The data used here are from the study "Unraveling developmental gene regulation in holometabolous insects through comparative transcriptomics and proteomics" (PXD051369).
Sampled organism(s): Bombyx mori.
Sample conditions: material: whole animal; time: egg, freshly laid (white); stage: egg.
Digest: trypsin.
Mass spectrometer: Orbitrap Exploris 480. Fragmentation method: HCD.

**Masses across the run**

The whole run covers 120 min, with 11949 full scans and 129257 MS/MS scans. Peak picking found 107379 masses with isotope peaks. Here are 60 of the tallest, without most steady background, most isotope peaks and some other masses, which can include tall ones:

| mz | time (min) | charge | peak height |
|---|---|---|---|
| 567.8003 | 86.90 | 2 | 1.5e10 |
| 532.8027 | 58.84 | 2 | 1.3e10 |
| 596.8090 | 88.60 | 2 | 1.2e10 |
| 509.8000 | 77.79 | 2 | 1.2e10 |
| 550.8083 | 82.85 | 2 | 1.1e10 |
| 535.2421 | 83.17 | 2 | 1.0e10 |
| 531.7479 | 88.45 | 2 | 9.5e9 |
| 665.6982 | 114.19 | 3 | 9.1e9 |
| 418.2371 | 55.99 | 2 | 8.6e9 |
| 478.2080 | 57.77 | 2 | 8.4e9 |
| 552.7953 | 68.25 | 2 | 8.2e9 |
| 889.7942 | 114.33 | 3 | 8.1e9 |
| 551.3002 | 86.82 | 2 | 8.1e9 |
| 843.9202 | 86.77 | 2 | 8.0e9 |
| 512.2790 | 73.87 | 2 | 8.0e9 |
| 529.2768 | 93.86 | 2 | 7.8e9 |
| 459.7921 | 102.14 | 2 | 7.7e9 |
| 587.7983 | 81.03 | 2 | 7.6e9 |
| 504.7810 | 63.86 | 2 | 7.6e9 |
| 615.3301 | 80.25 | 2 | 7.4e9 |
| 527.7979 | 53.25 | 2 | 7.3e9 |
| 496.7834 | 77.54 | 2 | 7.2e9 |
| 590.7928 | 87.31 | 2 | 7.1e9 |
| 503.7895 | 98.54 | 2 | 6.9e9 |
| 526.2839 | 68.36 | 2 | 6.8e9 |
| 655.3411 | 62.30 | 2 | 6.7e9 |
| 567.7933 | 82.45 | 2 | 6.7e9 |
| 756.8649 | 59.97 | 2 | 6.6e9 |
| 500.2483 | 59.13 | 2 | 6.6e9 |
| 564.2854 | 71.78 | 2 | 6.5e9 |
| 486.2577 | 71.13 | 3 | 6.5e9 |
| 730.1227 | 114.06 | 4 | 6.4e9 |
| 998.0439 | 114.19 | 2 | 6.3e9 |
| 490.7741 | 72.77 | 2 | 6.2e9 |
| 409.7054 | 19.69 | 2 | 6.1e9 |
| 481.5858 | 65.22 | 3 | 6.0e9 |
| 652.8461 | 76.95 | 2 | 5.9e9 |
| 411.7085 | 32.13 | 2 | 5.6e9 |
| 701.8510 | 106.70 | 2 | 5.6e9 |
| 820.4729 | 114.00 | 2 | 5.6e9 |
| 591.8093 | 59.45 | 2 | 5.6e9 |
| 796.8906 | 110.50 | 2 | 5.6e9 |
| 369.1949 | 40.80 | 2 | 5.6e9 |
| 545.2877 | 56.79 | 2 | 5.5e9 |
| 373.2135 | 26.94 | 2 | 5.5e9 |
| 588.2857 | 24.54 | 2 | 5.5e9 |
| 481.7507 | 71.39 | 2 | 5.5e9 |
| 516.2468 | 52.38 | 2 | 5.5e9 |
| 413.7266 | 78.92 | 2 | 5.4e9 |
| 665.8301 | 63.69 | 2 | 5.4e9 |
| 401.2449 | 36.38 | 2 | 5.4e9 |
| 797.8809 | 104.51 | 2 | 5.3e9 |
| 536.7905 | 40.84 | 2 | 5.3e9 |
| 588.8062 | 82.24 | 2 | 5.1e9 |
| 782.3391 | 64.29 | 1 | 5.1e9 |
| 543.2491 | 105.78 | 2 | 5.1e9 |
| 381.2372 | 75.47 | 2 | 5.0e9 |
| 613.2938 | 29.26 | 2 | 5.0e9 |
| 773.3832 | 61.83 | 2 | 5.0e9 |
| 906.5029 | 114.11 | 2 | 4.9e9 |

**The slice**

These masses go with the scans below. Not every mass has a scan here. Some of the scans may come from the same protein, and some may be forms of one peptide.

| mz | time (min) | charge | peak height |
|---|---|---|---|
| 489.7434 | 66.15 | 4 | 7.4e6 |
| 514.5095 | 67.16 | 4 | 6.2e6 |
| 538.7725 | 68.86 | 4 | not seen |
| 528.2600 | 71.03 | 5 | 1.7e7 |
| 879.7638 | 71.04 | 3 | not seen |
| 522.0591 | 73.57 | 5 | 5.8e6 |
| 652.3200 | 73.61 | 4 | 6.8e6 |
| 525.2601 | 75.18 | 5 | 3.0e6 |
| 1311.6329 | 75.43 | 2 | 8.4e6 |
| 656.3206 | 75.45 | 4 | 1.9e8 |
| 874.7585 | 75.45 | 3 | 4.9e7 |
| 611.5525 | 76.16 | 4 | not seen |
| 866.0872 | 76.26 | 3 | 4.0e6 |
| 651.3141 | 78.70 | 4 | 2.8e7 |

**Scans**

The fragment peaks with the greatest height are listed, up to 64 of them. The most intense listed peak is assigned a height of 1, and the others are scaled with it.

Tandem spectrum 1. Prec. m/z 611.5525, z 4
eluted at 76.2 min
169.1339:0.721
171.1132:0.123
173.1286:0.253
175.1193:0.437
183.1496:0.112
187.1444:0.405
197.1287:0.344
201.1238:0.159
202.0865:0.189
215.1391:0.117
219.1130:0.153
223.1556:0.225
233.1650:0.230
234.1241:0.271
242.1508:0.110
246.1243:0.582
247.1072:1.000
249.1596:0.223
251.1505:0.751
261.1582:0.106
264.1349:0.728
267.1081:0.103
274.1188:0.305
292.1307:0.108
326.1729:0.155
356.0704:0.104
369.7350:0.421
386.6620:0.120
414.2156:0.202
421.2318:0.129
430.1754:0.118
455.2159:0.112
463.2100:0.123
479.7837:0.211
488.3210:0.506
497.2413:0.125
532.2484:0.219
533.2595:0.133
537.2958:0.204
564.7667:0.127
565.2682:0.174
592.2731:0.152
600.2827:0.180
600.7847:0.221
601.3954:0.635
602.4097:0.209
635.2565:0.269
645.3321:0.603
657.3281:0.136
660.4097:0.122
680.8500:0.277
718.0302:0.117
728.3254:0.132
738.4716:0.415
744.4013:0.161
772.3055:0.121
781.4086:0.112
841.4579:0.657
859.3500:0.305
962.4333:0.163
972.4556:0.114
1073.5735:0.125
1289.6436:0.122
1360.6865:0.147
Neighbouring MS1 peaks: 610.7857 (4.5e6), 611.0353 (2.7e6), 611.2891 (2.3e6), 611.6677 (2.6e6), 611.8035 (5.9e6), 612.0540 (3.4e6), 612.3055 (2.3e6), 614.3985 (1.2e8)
Peak assignments:
mz,ion
264.1349,a2
601.3954,y5
645.3321,y11(2+)
488.3210,y4
175.1193,y1
369.7350,y6(2+)
738.4716,y6
274.1188,b2-H2O
680.8500,y12(2+)
479.7837,y8(2+)
537.2958,y9(2+)
414.2156,internal-YHL
326.1729,internal-PVE
592.2731,internal-PVEEH
1360.6865,y12
533.2595,b9-H2O(2+)
728.3254,b6-H2O
1073.5735,y9
1289.6436,y11
718.0302,y19(3+)
455.2159,internal-PVEE
292.1307,b2
Best candidate: QYPVEEHTVATDDGYHLTVLR
P(correct): 90%
Protein: Egg-specific protein (693022, Q17219)

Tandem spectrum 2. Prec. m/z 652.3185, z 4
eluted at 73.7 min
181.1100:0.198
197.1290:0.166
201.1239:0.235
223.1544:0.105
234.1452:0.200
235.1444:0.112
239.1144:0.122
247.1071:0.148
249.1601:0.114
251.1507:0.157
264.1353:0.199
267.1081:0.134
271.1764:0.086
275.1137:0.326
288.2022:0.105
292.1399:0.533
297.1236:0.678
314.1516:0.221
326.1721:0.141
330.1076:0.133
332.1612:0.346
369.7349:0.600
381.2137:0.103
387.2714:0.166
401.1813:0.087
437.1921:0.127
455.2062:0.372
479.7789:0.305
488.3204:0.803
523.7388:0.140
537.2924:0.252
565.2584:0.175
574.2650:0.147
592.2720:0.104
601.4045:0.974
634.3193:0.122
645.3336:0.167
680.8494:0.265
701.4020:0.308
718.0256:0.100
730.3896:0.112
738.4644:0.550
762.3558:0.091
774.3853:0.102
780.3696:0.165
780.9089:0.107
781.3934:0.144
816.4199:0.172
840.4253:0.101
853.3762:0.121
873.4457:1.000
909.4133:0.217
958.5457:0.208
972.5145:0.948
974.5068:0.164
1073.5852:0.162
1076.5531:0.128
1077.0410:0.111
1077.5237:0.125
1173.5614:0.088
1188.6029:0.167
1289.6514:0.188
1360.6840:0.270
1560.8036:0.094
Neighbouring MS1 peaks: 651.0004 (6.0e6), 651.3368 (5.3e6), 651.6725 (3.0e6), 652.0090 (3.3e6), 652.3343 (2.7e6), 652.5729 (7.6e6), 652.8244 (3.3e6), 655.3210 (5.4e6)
Relative to scan 1, this peptide measures about 163.06 Da heavier. The peaks in common include scan 1's y8(2+), y9, y9(2+), y11, y11(2+), y12, y12(2+) and y19(3+). Moved by the same mass: that scan's b2 to 455.2062 (b3 here).
Peak assignments:
mz,ion
601.4045,y5
488.3204,y4
369.7349,y6(2+)
738.4644,y6
292.1399,b2
455.2062,b3
275.1137,b2-NH3
479.7789,y8(2+)
1360.6840,y12
680.8494,y12(2+)
537.2924,y9(2+)
201.1239,internal-TV
909.4133,b7
958.5457,y8
1289.6514,y11
565.2584,b9-H2O(2+)
645.3336,y11(2+)
1188.6029,y10
387.2714,y3
197.1290,internal-PV
780.3696,b6
1073.5852,y9
251.1507,internal-HL
574.2650,b9(2+)
326.1721,b5(2+)
523.7388,b8(2+)
267.1081,internal-EH
1076.5531,y19(2+)
437.1921,b3-H2O
239.1144,internal-HT
853.3762,b15(2+)
730.3896,y13(2+)
780.9089,y14(2+)
288.2022,y2
223.1544,internal-HL-CO
592.2720,internal-PVEEH
840.4253,y15-H2O(2+)
718.0256,y19(3+)
1560.8036,y14
762.3558,b6-H2O
271.1764,y2-NH3
Best candidate: [Delta:H(2)C(2)]-HQYPVEEHTVATDDGYHLTVLR
P(correct): 75%
Next best: something unlisted (confidence 25%)
Protein: Egg-specific protein (693022, Q17219), if the peptide is right

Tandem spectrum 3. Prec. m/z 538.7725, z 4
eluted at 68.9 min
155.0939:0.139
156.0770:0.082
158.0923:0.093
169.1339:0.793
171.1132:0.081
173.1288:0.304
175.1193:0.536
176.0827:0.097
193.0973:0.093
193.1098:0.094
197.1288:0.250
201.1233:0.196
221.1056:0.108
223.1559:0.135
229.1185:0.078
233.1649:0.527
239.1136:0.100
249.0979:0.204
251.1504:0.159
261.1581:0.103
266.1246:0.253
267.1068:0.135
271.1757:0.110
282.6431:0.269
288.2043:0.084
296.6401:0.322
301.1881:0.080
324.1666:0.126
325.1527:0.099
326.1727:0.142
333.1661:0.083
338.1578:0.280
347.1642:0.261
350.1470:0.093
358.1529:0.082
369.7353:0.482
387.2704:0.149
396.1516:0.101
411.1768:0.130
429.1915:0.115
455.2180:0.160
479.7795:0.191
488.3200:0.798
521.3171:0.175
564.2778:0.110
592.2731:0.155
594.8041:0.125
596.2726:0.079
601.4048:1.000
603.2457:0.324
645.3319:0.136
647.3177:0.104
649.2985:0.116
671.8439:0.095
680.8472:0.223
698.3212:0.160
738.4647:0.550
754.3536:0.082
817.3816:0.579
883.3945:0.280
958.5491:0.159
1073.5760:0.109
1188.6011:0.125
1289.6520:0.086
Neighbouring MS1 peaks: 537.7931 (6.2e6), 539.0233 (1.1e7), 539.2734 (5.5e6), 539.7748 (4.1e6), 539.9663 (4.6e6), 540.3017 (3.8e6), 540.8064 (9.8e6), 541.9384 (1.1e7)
Relative to scan 1, this peptide measures about 291.12 Da lighter. Shared peaks include scan 1's y5, y6, y6(2+), y8(2+), y9, y11, y11(2+) and y12(2+).
Peak assignments:
mz,ion
601.4048,y5
488.3200,y4
169.1339,a2
738.4647,y6
175.1193,y1
369.7353,y6(2+)
296.6401,b5(2+)
173.1288,internal-TV-CO
338.1578,b6-H2O(2+)
347.1642,b6(2+)
197.1288,b2
680.8472,y12(2+)
249.0979,internal-EH-H2O
201.1233,internal-TV
479.7795,y8(2+)
455.2180,b4
251.1504,internal-HL
958.5491,y8
592.2731,b5
387.2704,y3
326.1727,b3
645.3319,y11(2+)
223.1559,internal-HL-CO
267.1068,internal-EH
1188.6011,y10
594.8041,y10(2+)
271.1757,y2-NH3
564.2778,a5
1073.5760,y9
221.1056,internal-HT-H2O
396.1516,internal-EEH
239.1136,internal-HT
671.8439,y12-H2O(2+)
158.0923,y1-NH3
1289.6520,y11
288.2043,y2
358.1529,internal-GYH
171.1132,internal-VA
229.1185,internal-VE
Best candidate: PVEEHTVATDDGYHLTVLR
P(correct): 99%
Protein: Egg-specific protein (693022, Q17219)

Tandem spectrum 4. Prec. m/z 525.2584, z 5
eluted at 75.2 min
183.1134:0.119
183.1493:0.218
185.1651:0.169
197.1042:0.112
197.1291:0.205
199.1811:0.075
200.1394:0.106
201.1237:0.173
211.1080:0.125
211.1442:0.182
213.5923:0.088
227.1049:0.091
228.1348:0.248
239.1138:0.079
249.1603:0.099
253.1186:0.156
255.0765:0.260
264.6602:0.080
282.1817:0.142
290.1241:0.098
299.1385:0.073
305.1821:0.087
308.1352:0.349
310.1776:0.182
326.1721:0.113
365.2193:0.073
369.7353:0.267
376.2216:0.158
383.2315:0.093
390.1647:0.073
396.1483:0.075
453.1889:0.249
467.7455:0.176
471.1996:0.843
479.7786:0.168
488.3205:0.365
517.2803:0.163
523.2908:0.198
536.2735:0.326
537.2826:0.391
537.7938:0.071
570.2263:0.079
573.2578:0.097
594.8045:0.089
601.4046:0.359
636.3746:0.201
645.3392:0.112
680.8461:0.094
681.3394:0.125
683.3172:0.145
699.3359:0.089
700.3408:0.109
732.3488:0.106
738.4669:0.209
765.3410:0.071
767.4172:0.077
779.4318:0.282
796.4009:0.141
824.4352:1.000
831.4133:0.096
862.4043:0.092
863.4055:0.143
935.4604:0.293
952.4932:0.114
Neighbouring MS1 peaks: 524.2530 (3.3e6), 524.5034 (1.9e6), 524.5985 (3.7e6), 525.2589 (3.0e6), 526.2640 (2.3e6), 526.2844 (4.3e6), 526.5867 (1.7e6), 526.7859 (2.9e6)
Peak assignments:
mz,ion
471.1996,b3
488.3205,y4
601.4046,y5
308.1352,b2
369.7353,y6(2+)
453.1889,b3-H2O
738.4669,y6
479.7786,y8(2+)
326.1721,internal-PVE
290.1241,b2-H2O
573.2578,b9-H2O(2+)
680.8461,y12(2+)
594.8045,y10(2+)
Best candidate: [Acetyl]-HQYPVEEHTVATDDGYHLTVLR
P(correct): 40%
Next best: something unlisted (confidence 60%)
Protein: Egg-specific protein (693022, Q17219), if the peptide is right

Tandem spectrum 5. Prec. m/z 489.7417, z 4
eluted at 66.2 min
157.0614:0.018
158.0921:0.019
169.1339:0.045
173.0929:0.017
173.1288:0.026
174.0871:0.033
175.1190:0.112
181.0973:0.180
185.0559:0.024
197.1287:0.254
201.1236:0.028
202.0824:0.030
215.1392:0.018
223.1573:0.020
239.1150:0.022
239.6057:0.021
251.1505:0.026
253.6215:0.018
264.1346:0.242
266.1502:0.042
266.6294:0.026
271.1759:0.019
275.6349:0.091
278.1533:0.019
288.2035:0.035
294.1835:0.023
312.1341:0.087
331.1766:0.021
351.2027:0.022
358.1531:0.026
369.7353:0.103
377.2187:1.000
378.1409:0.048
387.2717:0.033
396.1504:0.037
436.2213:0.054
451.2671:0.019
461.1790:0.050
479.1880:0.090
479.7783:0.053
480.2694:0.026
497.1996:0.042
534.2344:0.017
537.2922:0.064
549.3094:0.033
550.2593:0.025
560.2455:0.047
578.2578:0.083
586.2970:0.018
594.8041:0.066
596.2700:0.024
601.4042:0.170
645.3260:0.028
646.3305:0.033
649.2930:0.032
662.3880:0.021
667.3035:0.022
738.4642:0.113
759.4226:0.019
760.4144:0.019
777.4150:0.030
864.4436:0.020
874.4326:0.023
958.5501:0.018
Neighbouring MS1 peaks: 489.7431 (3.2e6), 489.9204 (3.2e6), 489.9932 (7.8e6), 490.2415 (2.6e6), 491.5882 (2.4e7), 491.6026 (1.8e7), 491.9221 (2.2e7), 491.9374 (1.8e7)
Compared with scan 3, this peptide measures about 196.12 Da lighter. Shared peaks include that scan's y3, y5, y6, y6(2+), y8, y8(2+), y10(2+) and y11(2+). Shifted by that mass: scan 3's b5 to 396.1504 (b3 here).
Peak assignments:
mz,ion
601.4042,y5
738.4642,y6
175.1190,y1
369.7353,y6(2+)
479.1880,b4-H2O
578.2578,b5-H2O
594.8041,y10(2+)
537.2922,y9(2+)
479.7783,y8(2+)
378.1409,b3-H2O
497.1996,b4
396.1504,b3
288.2035,y2
387.2717,y3
649.2930,b6-H2O
645.3260,y11(2+)
358.1531,internal-GYH
596.2700,b5
667.3035,b6
271.1759,y2-NH3
158.0921,y1-NH3
451.2671,y7(2+)
586.2970,y10-NH3(2+)
958.5501,y8
Best candidate: EEHTVATDDGYHLTVLR
P(correct): 99%
Protein: Egg-specific protein (693022, Q17219)

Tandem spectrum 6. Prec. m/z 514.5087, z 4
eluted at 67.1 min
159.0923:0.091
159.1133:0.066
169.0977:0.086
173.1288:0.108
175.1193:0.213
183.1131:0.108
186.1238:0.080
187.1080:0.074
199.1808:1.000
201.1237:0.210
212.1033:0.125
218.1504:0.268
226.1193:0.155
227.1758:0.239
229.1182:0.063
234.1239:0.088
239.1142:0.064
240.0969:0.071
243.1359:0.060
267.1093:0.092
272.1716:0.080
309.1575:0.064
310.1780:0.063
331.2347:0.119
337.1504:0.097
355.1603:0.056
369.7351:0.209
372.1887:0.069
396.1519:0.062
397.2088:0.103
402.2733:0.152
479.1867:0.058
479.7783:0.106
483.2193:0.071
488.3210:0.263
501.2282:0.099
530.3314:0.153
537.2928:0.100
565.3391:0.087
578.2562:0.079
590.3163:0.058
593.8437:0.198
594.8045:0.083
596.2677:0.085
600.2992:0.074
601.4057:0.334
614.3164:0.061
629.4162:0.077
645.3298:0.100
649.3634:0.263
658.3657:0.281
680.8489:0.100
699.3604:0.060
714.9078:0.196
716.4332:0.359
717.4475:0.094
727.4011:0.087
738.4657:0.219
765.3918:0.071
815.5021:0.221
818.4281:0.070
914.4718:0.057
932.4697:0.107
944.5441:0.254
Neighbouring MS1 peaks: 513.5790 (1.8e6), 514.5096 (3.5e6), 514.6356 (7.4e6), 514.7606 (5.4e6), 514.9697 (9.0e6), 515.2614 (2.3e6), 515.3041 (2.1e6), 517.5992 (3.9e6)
Against scan 3, the neutral mass is about 97.06 Da lighter. The peaks in common include that scan's y4, y5, y6, y6(2+), y8(2+), y10(2+), y11(2+) and y12(2+). Shifted by that mass: scan 3's b3 to 229.1182 (b2 here).
Peak assignments:
mz,ion
601.4057,y5
488.3210,y4
738.4657,y6
175.1193,y1
201.1237,a2
369.7351,y6(2+)
479.7783,y8(2+)
645.3298,y11(2+)
537.2928,y9(2+)
680.8489,y12(2+)
596.2677,b5
594.8045,y10(2+)
578.2562,b5-H2O
229.1182,b2
396.1519,internal-EEH
Best candidate: VEEHTVATDDGYHLTVLR
P(correct): 99%
Protein: Egg-specific protein (693022, Q17219)

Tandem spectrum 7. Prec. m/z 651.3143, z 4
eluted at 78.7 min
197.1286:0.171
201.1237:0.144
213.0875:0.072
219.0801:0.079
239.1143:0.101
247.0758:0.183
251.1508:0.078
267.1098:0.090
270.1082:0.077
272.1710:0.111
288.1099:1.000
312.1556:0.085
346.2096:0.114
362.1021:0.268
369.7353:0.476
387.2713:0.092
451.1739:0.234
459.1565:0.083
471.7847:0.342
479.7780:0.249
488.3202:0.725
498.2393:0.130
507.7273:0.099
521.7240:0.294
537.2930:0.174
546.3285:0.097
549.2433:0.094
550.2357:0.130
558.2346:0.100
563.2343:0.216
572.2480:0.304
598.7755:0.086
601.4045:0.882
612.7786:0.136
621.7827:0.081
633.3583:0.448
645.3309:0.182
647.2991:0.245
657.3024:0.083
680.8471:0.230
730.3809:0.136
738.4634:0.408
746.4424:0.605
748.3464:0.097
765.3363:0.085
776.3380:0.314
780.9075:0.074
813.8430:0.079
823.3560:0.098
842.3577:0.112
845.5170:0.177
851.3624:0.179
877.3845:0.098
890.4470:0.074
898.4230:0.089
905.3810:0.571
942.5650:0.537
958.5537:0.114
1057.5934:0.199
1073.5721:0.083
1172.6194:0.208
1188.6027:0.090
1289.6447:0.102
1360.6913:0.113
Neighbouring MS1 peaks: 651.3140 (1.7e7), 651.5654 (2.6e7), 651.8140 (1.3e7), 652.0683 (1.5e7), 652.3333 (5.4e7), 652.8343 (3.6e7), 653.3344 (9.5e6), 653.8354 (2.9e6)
Peak assignments: none
Best candidate: unidentified

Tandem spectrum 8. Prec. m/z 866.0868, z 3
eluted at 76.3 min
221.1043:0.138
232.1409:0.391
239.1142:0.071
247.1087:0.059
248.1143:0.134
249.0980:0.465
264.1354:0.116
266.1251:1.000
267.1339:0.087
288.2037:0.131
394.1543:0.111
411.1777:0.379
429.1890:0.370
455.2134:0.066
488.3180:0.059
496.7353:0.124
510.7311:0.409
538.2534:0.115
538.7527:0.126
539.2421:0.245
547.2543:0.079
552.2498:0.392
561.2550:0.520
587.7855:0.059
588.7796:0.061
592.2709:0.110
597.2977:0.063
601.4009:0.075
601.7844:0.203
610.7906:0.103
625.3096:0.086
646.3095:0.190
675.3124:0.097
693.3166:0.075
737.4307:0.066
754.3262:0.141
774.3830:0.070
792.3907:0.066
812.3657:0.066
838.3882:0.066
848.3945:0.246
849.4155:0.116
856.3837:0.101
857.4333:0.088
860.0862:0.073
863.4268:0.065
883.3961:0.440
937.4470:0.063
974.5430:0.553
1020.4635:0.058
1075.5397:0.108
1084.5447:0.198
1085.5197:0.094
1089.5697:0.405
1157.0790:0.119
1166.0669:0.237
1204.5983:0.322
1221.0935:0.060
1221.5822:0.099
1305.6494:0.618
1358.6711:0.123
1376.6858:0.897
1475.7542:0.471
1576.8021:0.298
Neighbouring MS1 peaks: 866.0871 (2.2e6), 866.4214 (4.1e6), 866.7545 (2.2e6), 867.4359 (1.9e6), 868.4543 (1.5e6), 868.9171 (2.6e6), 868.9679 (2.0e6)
Relative to scan 3, the neutral mass is about 444.18 Da heavier. The peaks in common include that scan's y2, y4 and y5.
Peak assignments:
mz,ion
266.1251,b2
1376.6858,y12
1305.6494,y11
974.5430,y8
561.2550,b9(2+)
1475.7542,y13
249.0980,b2-NH3
883.3961,b7
510.7311,b8(2+)
1089.5697,y9
552.2498,b9-H2O(2+)
411.1777,b3-H2O
429.1890,b3
1204.5983,y10
1576.8021,y14
1166.0669,y20(2+)
601.7844,b10-H2O(2+)
1084.5447,y19(2+)
646.3095,b11(2+)
221.1043,internal-HT-H2O
248.1143,b2-H2O
288.2037,y2
1358.6711,y12-H2O
592.2709,internal-PVEEH
1075.5397,y19-H2O(2+)
610.7906,b10(2+)
1221.5822,y21-NH3(2+)
857.4333,y15(2+)
625.3096,b5
693.3166,internal-PVEEHT
601.4009,y5
860.0862,prec-H2O(3+)
239.1142,internal-HT
737.4307,y6-NH3
455.2134,internal-PVEE
1221.0935,y21-H2O(2+)
488.3180,y4
1020.4635,b8
Best candidate: HQYPVEEHTVATDDGYH[Oxidation]LTVLR
P(correct): 75%
Next best: something unlisted (confidence 25%)
Protein: Egg-specific protein (693022, Q17219), if the peptide is right

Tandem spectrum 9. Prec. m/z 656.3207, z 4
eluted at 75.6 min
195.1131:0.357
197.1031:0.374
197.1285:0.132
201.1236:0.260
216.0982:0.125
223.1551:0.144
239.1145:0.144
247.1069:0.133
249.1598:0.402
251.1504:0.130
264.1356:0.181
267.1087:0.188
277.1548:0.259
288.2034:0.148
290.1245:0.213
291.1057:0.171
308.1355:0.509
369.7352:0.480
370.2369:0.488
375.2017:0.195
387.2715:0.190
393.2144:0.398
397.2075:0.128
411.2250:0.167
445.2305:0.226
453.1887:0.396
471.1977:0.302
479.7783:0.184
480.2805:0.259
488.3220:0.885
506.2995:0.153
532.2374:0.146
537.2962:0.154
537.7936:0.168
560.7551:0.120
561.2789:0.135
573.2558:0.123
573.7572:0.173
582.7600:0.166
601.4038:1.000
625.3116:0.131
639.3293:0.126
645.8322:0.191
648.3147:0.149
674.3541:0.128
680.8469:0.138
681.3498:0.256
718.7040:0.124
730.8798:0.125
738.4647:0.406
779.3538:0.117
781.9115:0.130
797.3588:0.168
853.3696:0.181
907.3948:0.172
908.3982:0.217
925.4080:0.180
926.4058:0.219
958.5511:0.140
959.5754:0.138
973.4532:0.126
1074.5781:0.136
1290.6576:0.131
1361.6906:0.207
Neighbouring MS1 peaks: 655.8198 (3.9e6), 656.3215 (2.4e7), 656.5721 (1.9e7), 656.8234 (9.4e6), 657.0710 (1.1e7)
Compared with scan 1, this peptide measures about 179.07 Da heavier. Recurring here: that scan's y4, y5, y6, y6(2+), y8(2+), y9(2+) and y12(2+). Moved by the same mass: scan 1's b2 to 471.1977 (b3 here).
Peak assignments:
mz,ion
601.4038,y5
488.3220,y4
308.1355,b2
369.7352,y6(2+)
738.4647,y6
453.1887,b3-H2O
471.1977,b3
201.1236,internal-TV
290.1245,b2-H2O
387.2715,y3
267.1087,internal-EH
479.7783,y8(2+)
925.4080,b7
573.7572,b9-H2O(2+) isotope
907.3948,b7-H2O
291.1057,b2-NH3
537.7936,y9(2+) isotope
537.2962,y9(2+)
288.2034,y2
239.1145,internal-HT
223.1551,internal-HL-CO
958.5511,y8
680.8469,y12(2+)
197.1285,internal-PV
251.1504,internal-HL
573.2558,b9-H2O(2+)
Best candidate: [Acetyl]-HQYPVEEHTVATDDGYHLTVLR
P(correct): 85%
Next best: something unlisted (confidence 15%)
Protein: Egg-specific protein (693022, Q17219)

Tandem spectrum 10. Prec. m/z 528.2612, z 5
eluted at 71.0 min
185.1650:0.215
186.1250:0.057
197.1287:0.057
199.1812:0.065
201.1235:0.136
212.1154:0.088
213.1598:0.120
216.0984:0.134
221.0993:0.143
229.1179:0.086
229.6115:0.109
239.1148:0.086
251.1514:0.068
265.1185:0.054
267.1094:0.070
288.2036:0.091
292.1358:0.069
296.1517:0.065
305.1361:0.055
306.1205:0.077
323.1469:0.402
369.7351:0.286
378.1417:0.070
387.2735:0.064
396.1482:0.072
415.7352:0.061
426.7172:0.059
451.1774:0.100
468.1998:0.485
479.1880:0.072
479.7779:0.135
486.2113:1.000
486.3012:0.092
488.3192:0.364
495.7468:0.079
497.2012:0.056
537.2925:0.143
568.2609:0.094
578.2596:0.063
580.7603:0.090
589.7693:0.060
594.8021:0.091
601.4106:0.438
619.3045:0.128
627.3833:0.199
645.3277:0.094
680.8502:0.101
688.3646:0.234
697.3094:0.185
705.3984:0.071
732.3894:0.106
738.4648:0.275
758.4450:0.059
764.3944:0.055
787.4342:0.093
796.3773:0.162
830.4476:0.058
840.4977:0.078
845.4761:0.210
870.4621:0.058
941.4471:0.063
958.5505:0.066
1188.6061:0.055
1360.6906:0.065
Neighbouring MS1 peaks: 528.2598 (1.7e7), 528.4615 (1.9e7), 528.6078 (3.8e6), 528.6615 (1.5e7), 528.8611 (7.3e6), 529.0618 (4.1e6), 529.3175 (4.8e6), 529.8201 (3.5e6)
Peak assignments:
mz,ion
486.2113,b3
468.1998,b3-H2O
601.4106,y5
323.1469,b2
488.3192,y4
369.7351,y6(2+)
738.4648,y6
185.1650,internal-VL-CO
537.2925,y9(2+)
201.1235,internal-TV
479.7779,y8(2+)
213.1598,internal-VL
680.8502,y12(2+)
645.3277,y11(2+)
594.8021,y10(2+)
288.2036,y2
580.7603,b9-H2O(2+)
239.1148,internal-HT
229.1179,internal-VE
306.1205,b2-NH3
267.1094,internal-EH
292.1358,b4(2+)
251.1514,internal-HL
958.5505,y8
1360.6906,y12
387.2735,y3
589.7693,b9(2+)
197.1287,internal-PV
497.2012,internal-EEHT
1188.6061,y10
305.1361,b2-H2O
Best candidate: [Carbamidomethyl]-HQYPVEEHTVATDDGYHLTVLR
P(correct): 45%
Next best: H[Carbamidomethyl]QYPVEEHTVATDDGYHLTVLR (confidence 30%); something unlisted (confidence 25%)
Protein: Egg-specific protein (693022, Q17219), if the peptide is right

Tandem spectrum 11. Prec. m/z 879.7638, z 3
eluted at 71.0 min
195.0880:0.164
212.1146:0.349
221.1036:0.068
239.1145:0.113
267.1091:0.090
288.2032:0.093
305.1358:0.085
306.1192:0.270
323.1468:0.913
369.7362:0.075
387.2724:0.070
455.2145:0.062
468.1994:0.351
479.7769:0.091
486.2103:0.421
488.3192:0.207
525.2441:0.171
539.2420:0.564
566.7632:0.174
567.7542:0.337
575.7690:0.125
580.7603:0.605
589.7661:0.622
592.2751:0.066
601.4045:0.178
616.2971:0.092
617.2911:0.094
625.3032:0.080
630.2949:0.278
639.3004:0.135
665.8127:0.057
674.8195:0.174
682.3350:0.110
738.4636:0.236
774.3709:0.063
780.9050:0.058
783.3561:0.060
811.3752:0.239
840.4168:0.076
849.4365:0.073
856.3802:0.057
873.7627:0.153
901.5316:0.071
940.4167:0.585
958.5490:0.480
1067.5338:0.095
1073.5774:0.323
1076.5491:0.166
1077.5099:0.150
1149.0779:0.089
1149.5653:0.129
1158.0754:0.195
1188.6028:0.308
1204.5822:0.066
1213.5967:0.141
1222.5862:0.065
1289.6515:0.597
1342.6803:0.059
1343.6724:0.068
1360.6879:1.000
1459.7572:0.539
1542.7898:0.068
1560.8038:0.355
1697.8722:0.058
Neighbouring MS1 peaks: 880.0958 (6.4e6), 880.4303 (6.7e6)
Against scan 9, the neutral mass is about 15.02 Da heavier. Recurring here: scan 9's y2, y3, y4, y5, y6, y6(2+), y8 and y8(2+). Moved by the same mass: scan 9's b2 to 323.1468, b3 to 486.2103, b7 to 940.4167.
Peak assignments:
mz,ion
1360.6879,y12
323.1468,b2
589.7661,b9(2+)
580.7603,b9-H2O(2+)
1289.6515,y11
940.4167,b7
539.2420,b8(2+)
1459.7572,y13
958.5490,y8
486.2103,b3
1560.8038,y14
468.1994,b3-H2O
1073.5774,y9
1188.6028,y10
630.2949,b10-H2O(2+)
306.1192,b2-NH3
811.3752,b6
738.4636,y6
488.3192,y4
1158.0754,y20(2+)
601.4045,y5
674.8195,b11(2+)
1076.5491,y19(2+)
873.7627,prec-H2O(3+)
1213.5967,y21-NH3(2+)
639.3004,b10(2+)
1149.5653,y20-NH3(2+)
239.1145,internal-HT
682.3350,b5
1067.5338,y19-H2O(2+)
288.2032,y2
479.7769,y8(2+)
267.1091,internal-EH
305.1358,b2-H2O
369.7362,y6(2+)
849.4365,y15(2+)
901.5316,y7
387.2724,y3
1542.7898,y14-H2O
221.1036,internal-HT-H2O
1343.6724,y12-NH3
592.2751,internal-PVEEH
455.2145,internal-PVEE
1342.6803,y12-H2O
780.9050,y14(2+)
1697.8722,y15
665.8127,b11-H2O(2+)
Best candidate: H[Carbamidomethyl]QYPVEEHTVATDDGYHLTVLR
P(correct): 55%
Next best: [Carbamidomethyl]-HQYPVEEHTVATDDGYHLTVLR (confidence 35%)
Protein: Egg-specific protein (693022, Q17219)

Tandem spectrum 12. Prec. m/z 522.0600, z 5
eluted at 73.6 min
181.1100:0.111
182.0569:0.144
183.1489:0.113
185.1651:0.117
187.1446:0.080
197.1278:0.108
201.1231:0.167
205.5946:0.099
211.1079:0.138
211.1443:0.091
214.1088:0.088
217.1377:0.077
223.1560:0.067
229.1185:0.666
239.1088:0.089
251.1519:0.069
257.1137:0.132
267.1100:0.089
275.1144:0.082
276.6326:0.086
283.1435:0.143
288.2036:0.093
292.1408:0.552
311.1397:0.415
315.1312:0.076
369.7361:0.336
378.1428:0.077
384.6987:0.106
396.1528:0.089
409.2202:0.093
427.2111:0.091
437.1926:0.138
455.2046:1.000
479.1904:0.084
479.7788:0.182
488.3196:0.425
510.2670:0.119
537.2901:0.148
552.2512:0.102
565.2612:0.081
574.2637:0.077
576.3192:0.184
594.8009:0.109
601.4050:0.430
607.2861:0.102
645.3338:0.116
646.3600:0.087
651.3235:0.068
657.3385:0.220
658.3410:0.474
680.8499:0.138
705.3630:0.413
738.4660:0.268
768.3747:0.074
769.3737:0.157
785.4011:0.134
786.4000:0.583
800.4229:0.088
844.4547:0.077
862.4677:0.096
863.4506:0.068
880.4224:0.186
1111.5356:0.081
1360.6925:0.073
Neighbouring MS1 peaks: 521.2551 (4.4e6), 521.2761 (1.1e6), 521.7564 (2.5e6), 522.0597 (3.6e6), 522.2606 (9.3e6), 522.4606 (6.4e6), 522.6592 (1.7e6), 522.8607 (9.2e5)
Relative to scan 9, the neutral mass is about 15.99 Da lighter. Shared peaks include scan 9's y2, y4, y5, y6, y6(2+), y8(2+), y9(2+) and y12(2+). Shifted by that mass: scan 9's b2 to 292.1408, b3 to 455.2046.
Peak assignments:
mz,ion
455.2046,b3
229.1185,internal-VE
292.1408,b2
601.4050,y5
488.3196,y4
369.7361,y6(2+)
738.4660,y6
479.7788,y8(2+)
201.1231,internal-TV
537.2901,y9(2+)
211.1079,internal-VE-H2O
437.1926,b3-H2O
680.8499,y12(2+)
645.3338,y11(2+)
594.8009,y10(2+)
197.1278,internal-PV
288.2036,y2
409.2202,internal-HTVA
427.2111,a3
396.1528,internal-EEH
267.1100,internal-EH
276.6326,b4(2+)
275.1144,b2-NH3
565.2612,b9-H2O(2+)
574.2637,b9(2+)
378.1428,internal-EEH-H2O
1360.6925,y12
251.1519,internal-HL
651.3235,b5
223.1560,internal-HL-CO
Best candidate: [Delta:H(2)C(2)]-HQYPVEEHTVATDDGYHLTVLR
P(correct): 85%
Next best: something unlisted (confidence 15%)
Protein: Egg-specific protein (693022, Q17219)

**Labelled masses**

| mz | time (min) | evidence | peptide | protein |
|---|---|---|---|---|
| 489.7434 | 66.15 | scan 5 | EEHTVATDDGYHLTVLR | Egg-specific protein (Q17219) |
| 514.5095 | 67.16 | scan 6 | VEEHTVATDDGYHLTVLR | Egg-specific protein (Q17219) |
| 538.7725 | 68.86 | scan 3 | PVEEHTVATDDGYHLTVLR | Egg-specific protein (Q17219) |
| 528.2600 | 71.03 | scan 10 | [Carbamidomethyl]-HQYPVEEHTVATDDGYHLTVLR (only a guess) | Egg-specific protein (Q17219), if the peptide is right |
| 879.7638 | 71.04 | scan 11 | H[Carbamidomethyl]QYPVEEHTVATDDGYHLTVLR (site uncertain) | Egg-specific protein (Q17219) |
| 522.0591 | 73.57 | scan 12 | [Delta:H(2)C(2)]-HQYPVEEHTVATDDGYHLTVLR | Egg-specific protein (Q17219) |
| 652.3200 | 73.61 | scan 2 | [Delta:H(2)C(2)]-HQYPVEEHTVATDDGYHLTVLR (uncertain) | Egg-specific protein (Q17219), if the peptide is right |
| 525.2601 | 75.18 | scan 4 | [Acetyl]-HQYPVEEHTVATDDGYHLTVLR (only a guess) | Egg-specific protein (Q17219), if the peptide is right |
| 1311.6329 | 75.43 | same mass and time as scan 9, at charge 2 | [Acetyl]-HQYPVEEHTVATDDGYHLTVLR | Egg-specific protein (Q17219) |
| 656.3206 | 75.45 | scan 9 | [Acetyl]-HQYPVEEHTVATDDGYHLTVLR | Egg-specific protein (Q17219) |
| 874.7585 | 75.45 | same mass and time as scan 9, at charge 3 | [Acetyl]-HQYPVEEHTVATDDGYHLTVLR | Egg-specific protein (Q17219) |
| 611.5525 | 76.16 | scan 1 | QYPVEEHTVATDDGYHLTVLR | Egg-specific protein (Q17219) |
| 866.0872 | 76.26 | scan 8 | HQYPVEEHTVATDDGYH[Oxidation]LTVLR (uncertain) | Egg-specific protein (Q17219), if the peptide is right |
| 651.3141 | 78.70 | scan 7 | unknown | - |

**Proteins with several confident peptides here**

- Scans 1, 3, 5, 6, 9, 11 and 12: 5 peptides of Egg-specific protein (693022, Q17219). These scans cover residues 199-220 of its 559 residues. Scans 2, 4, 8 and 10 may belong here too.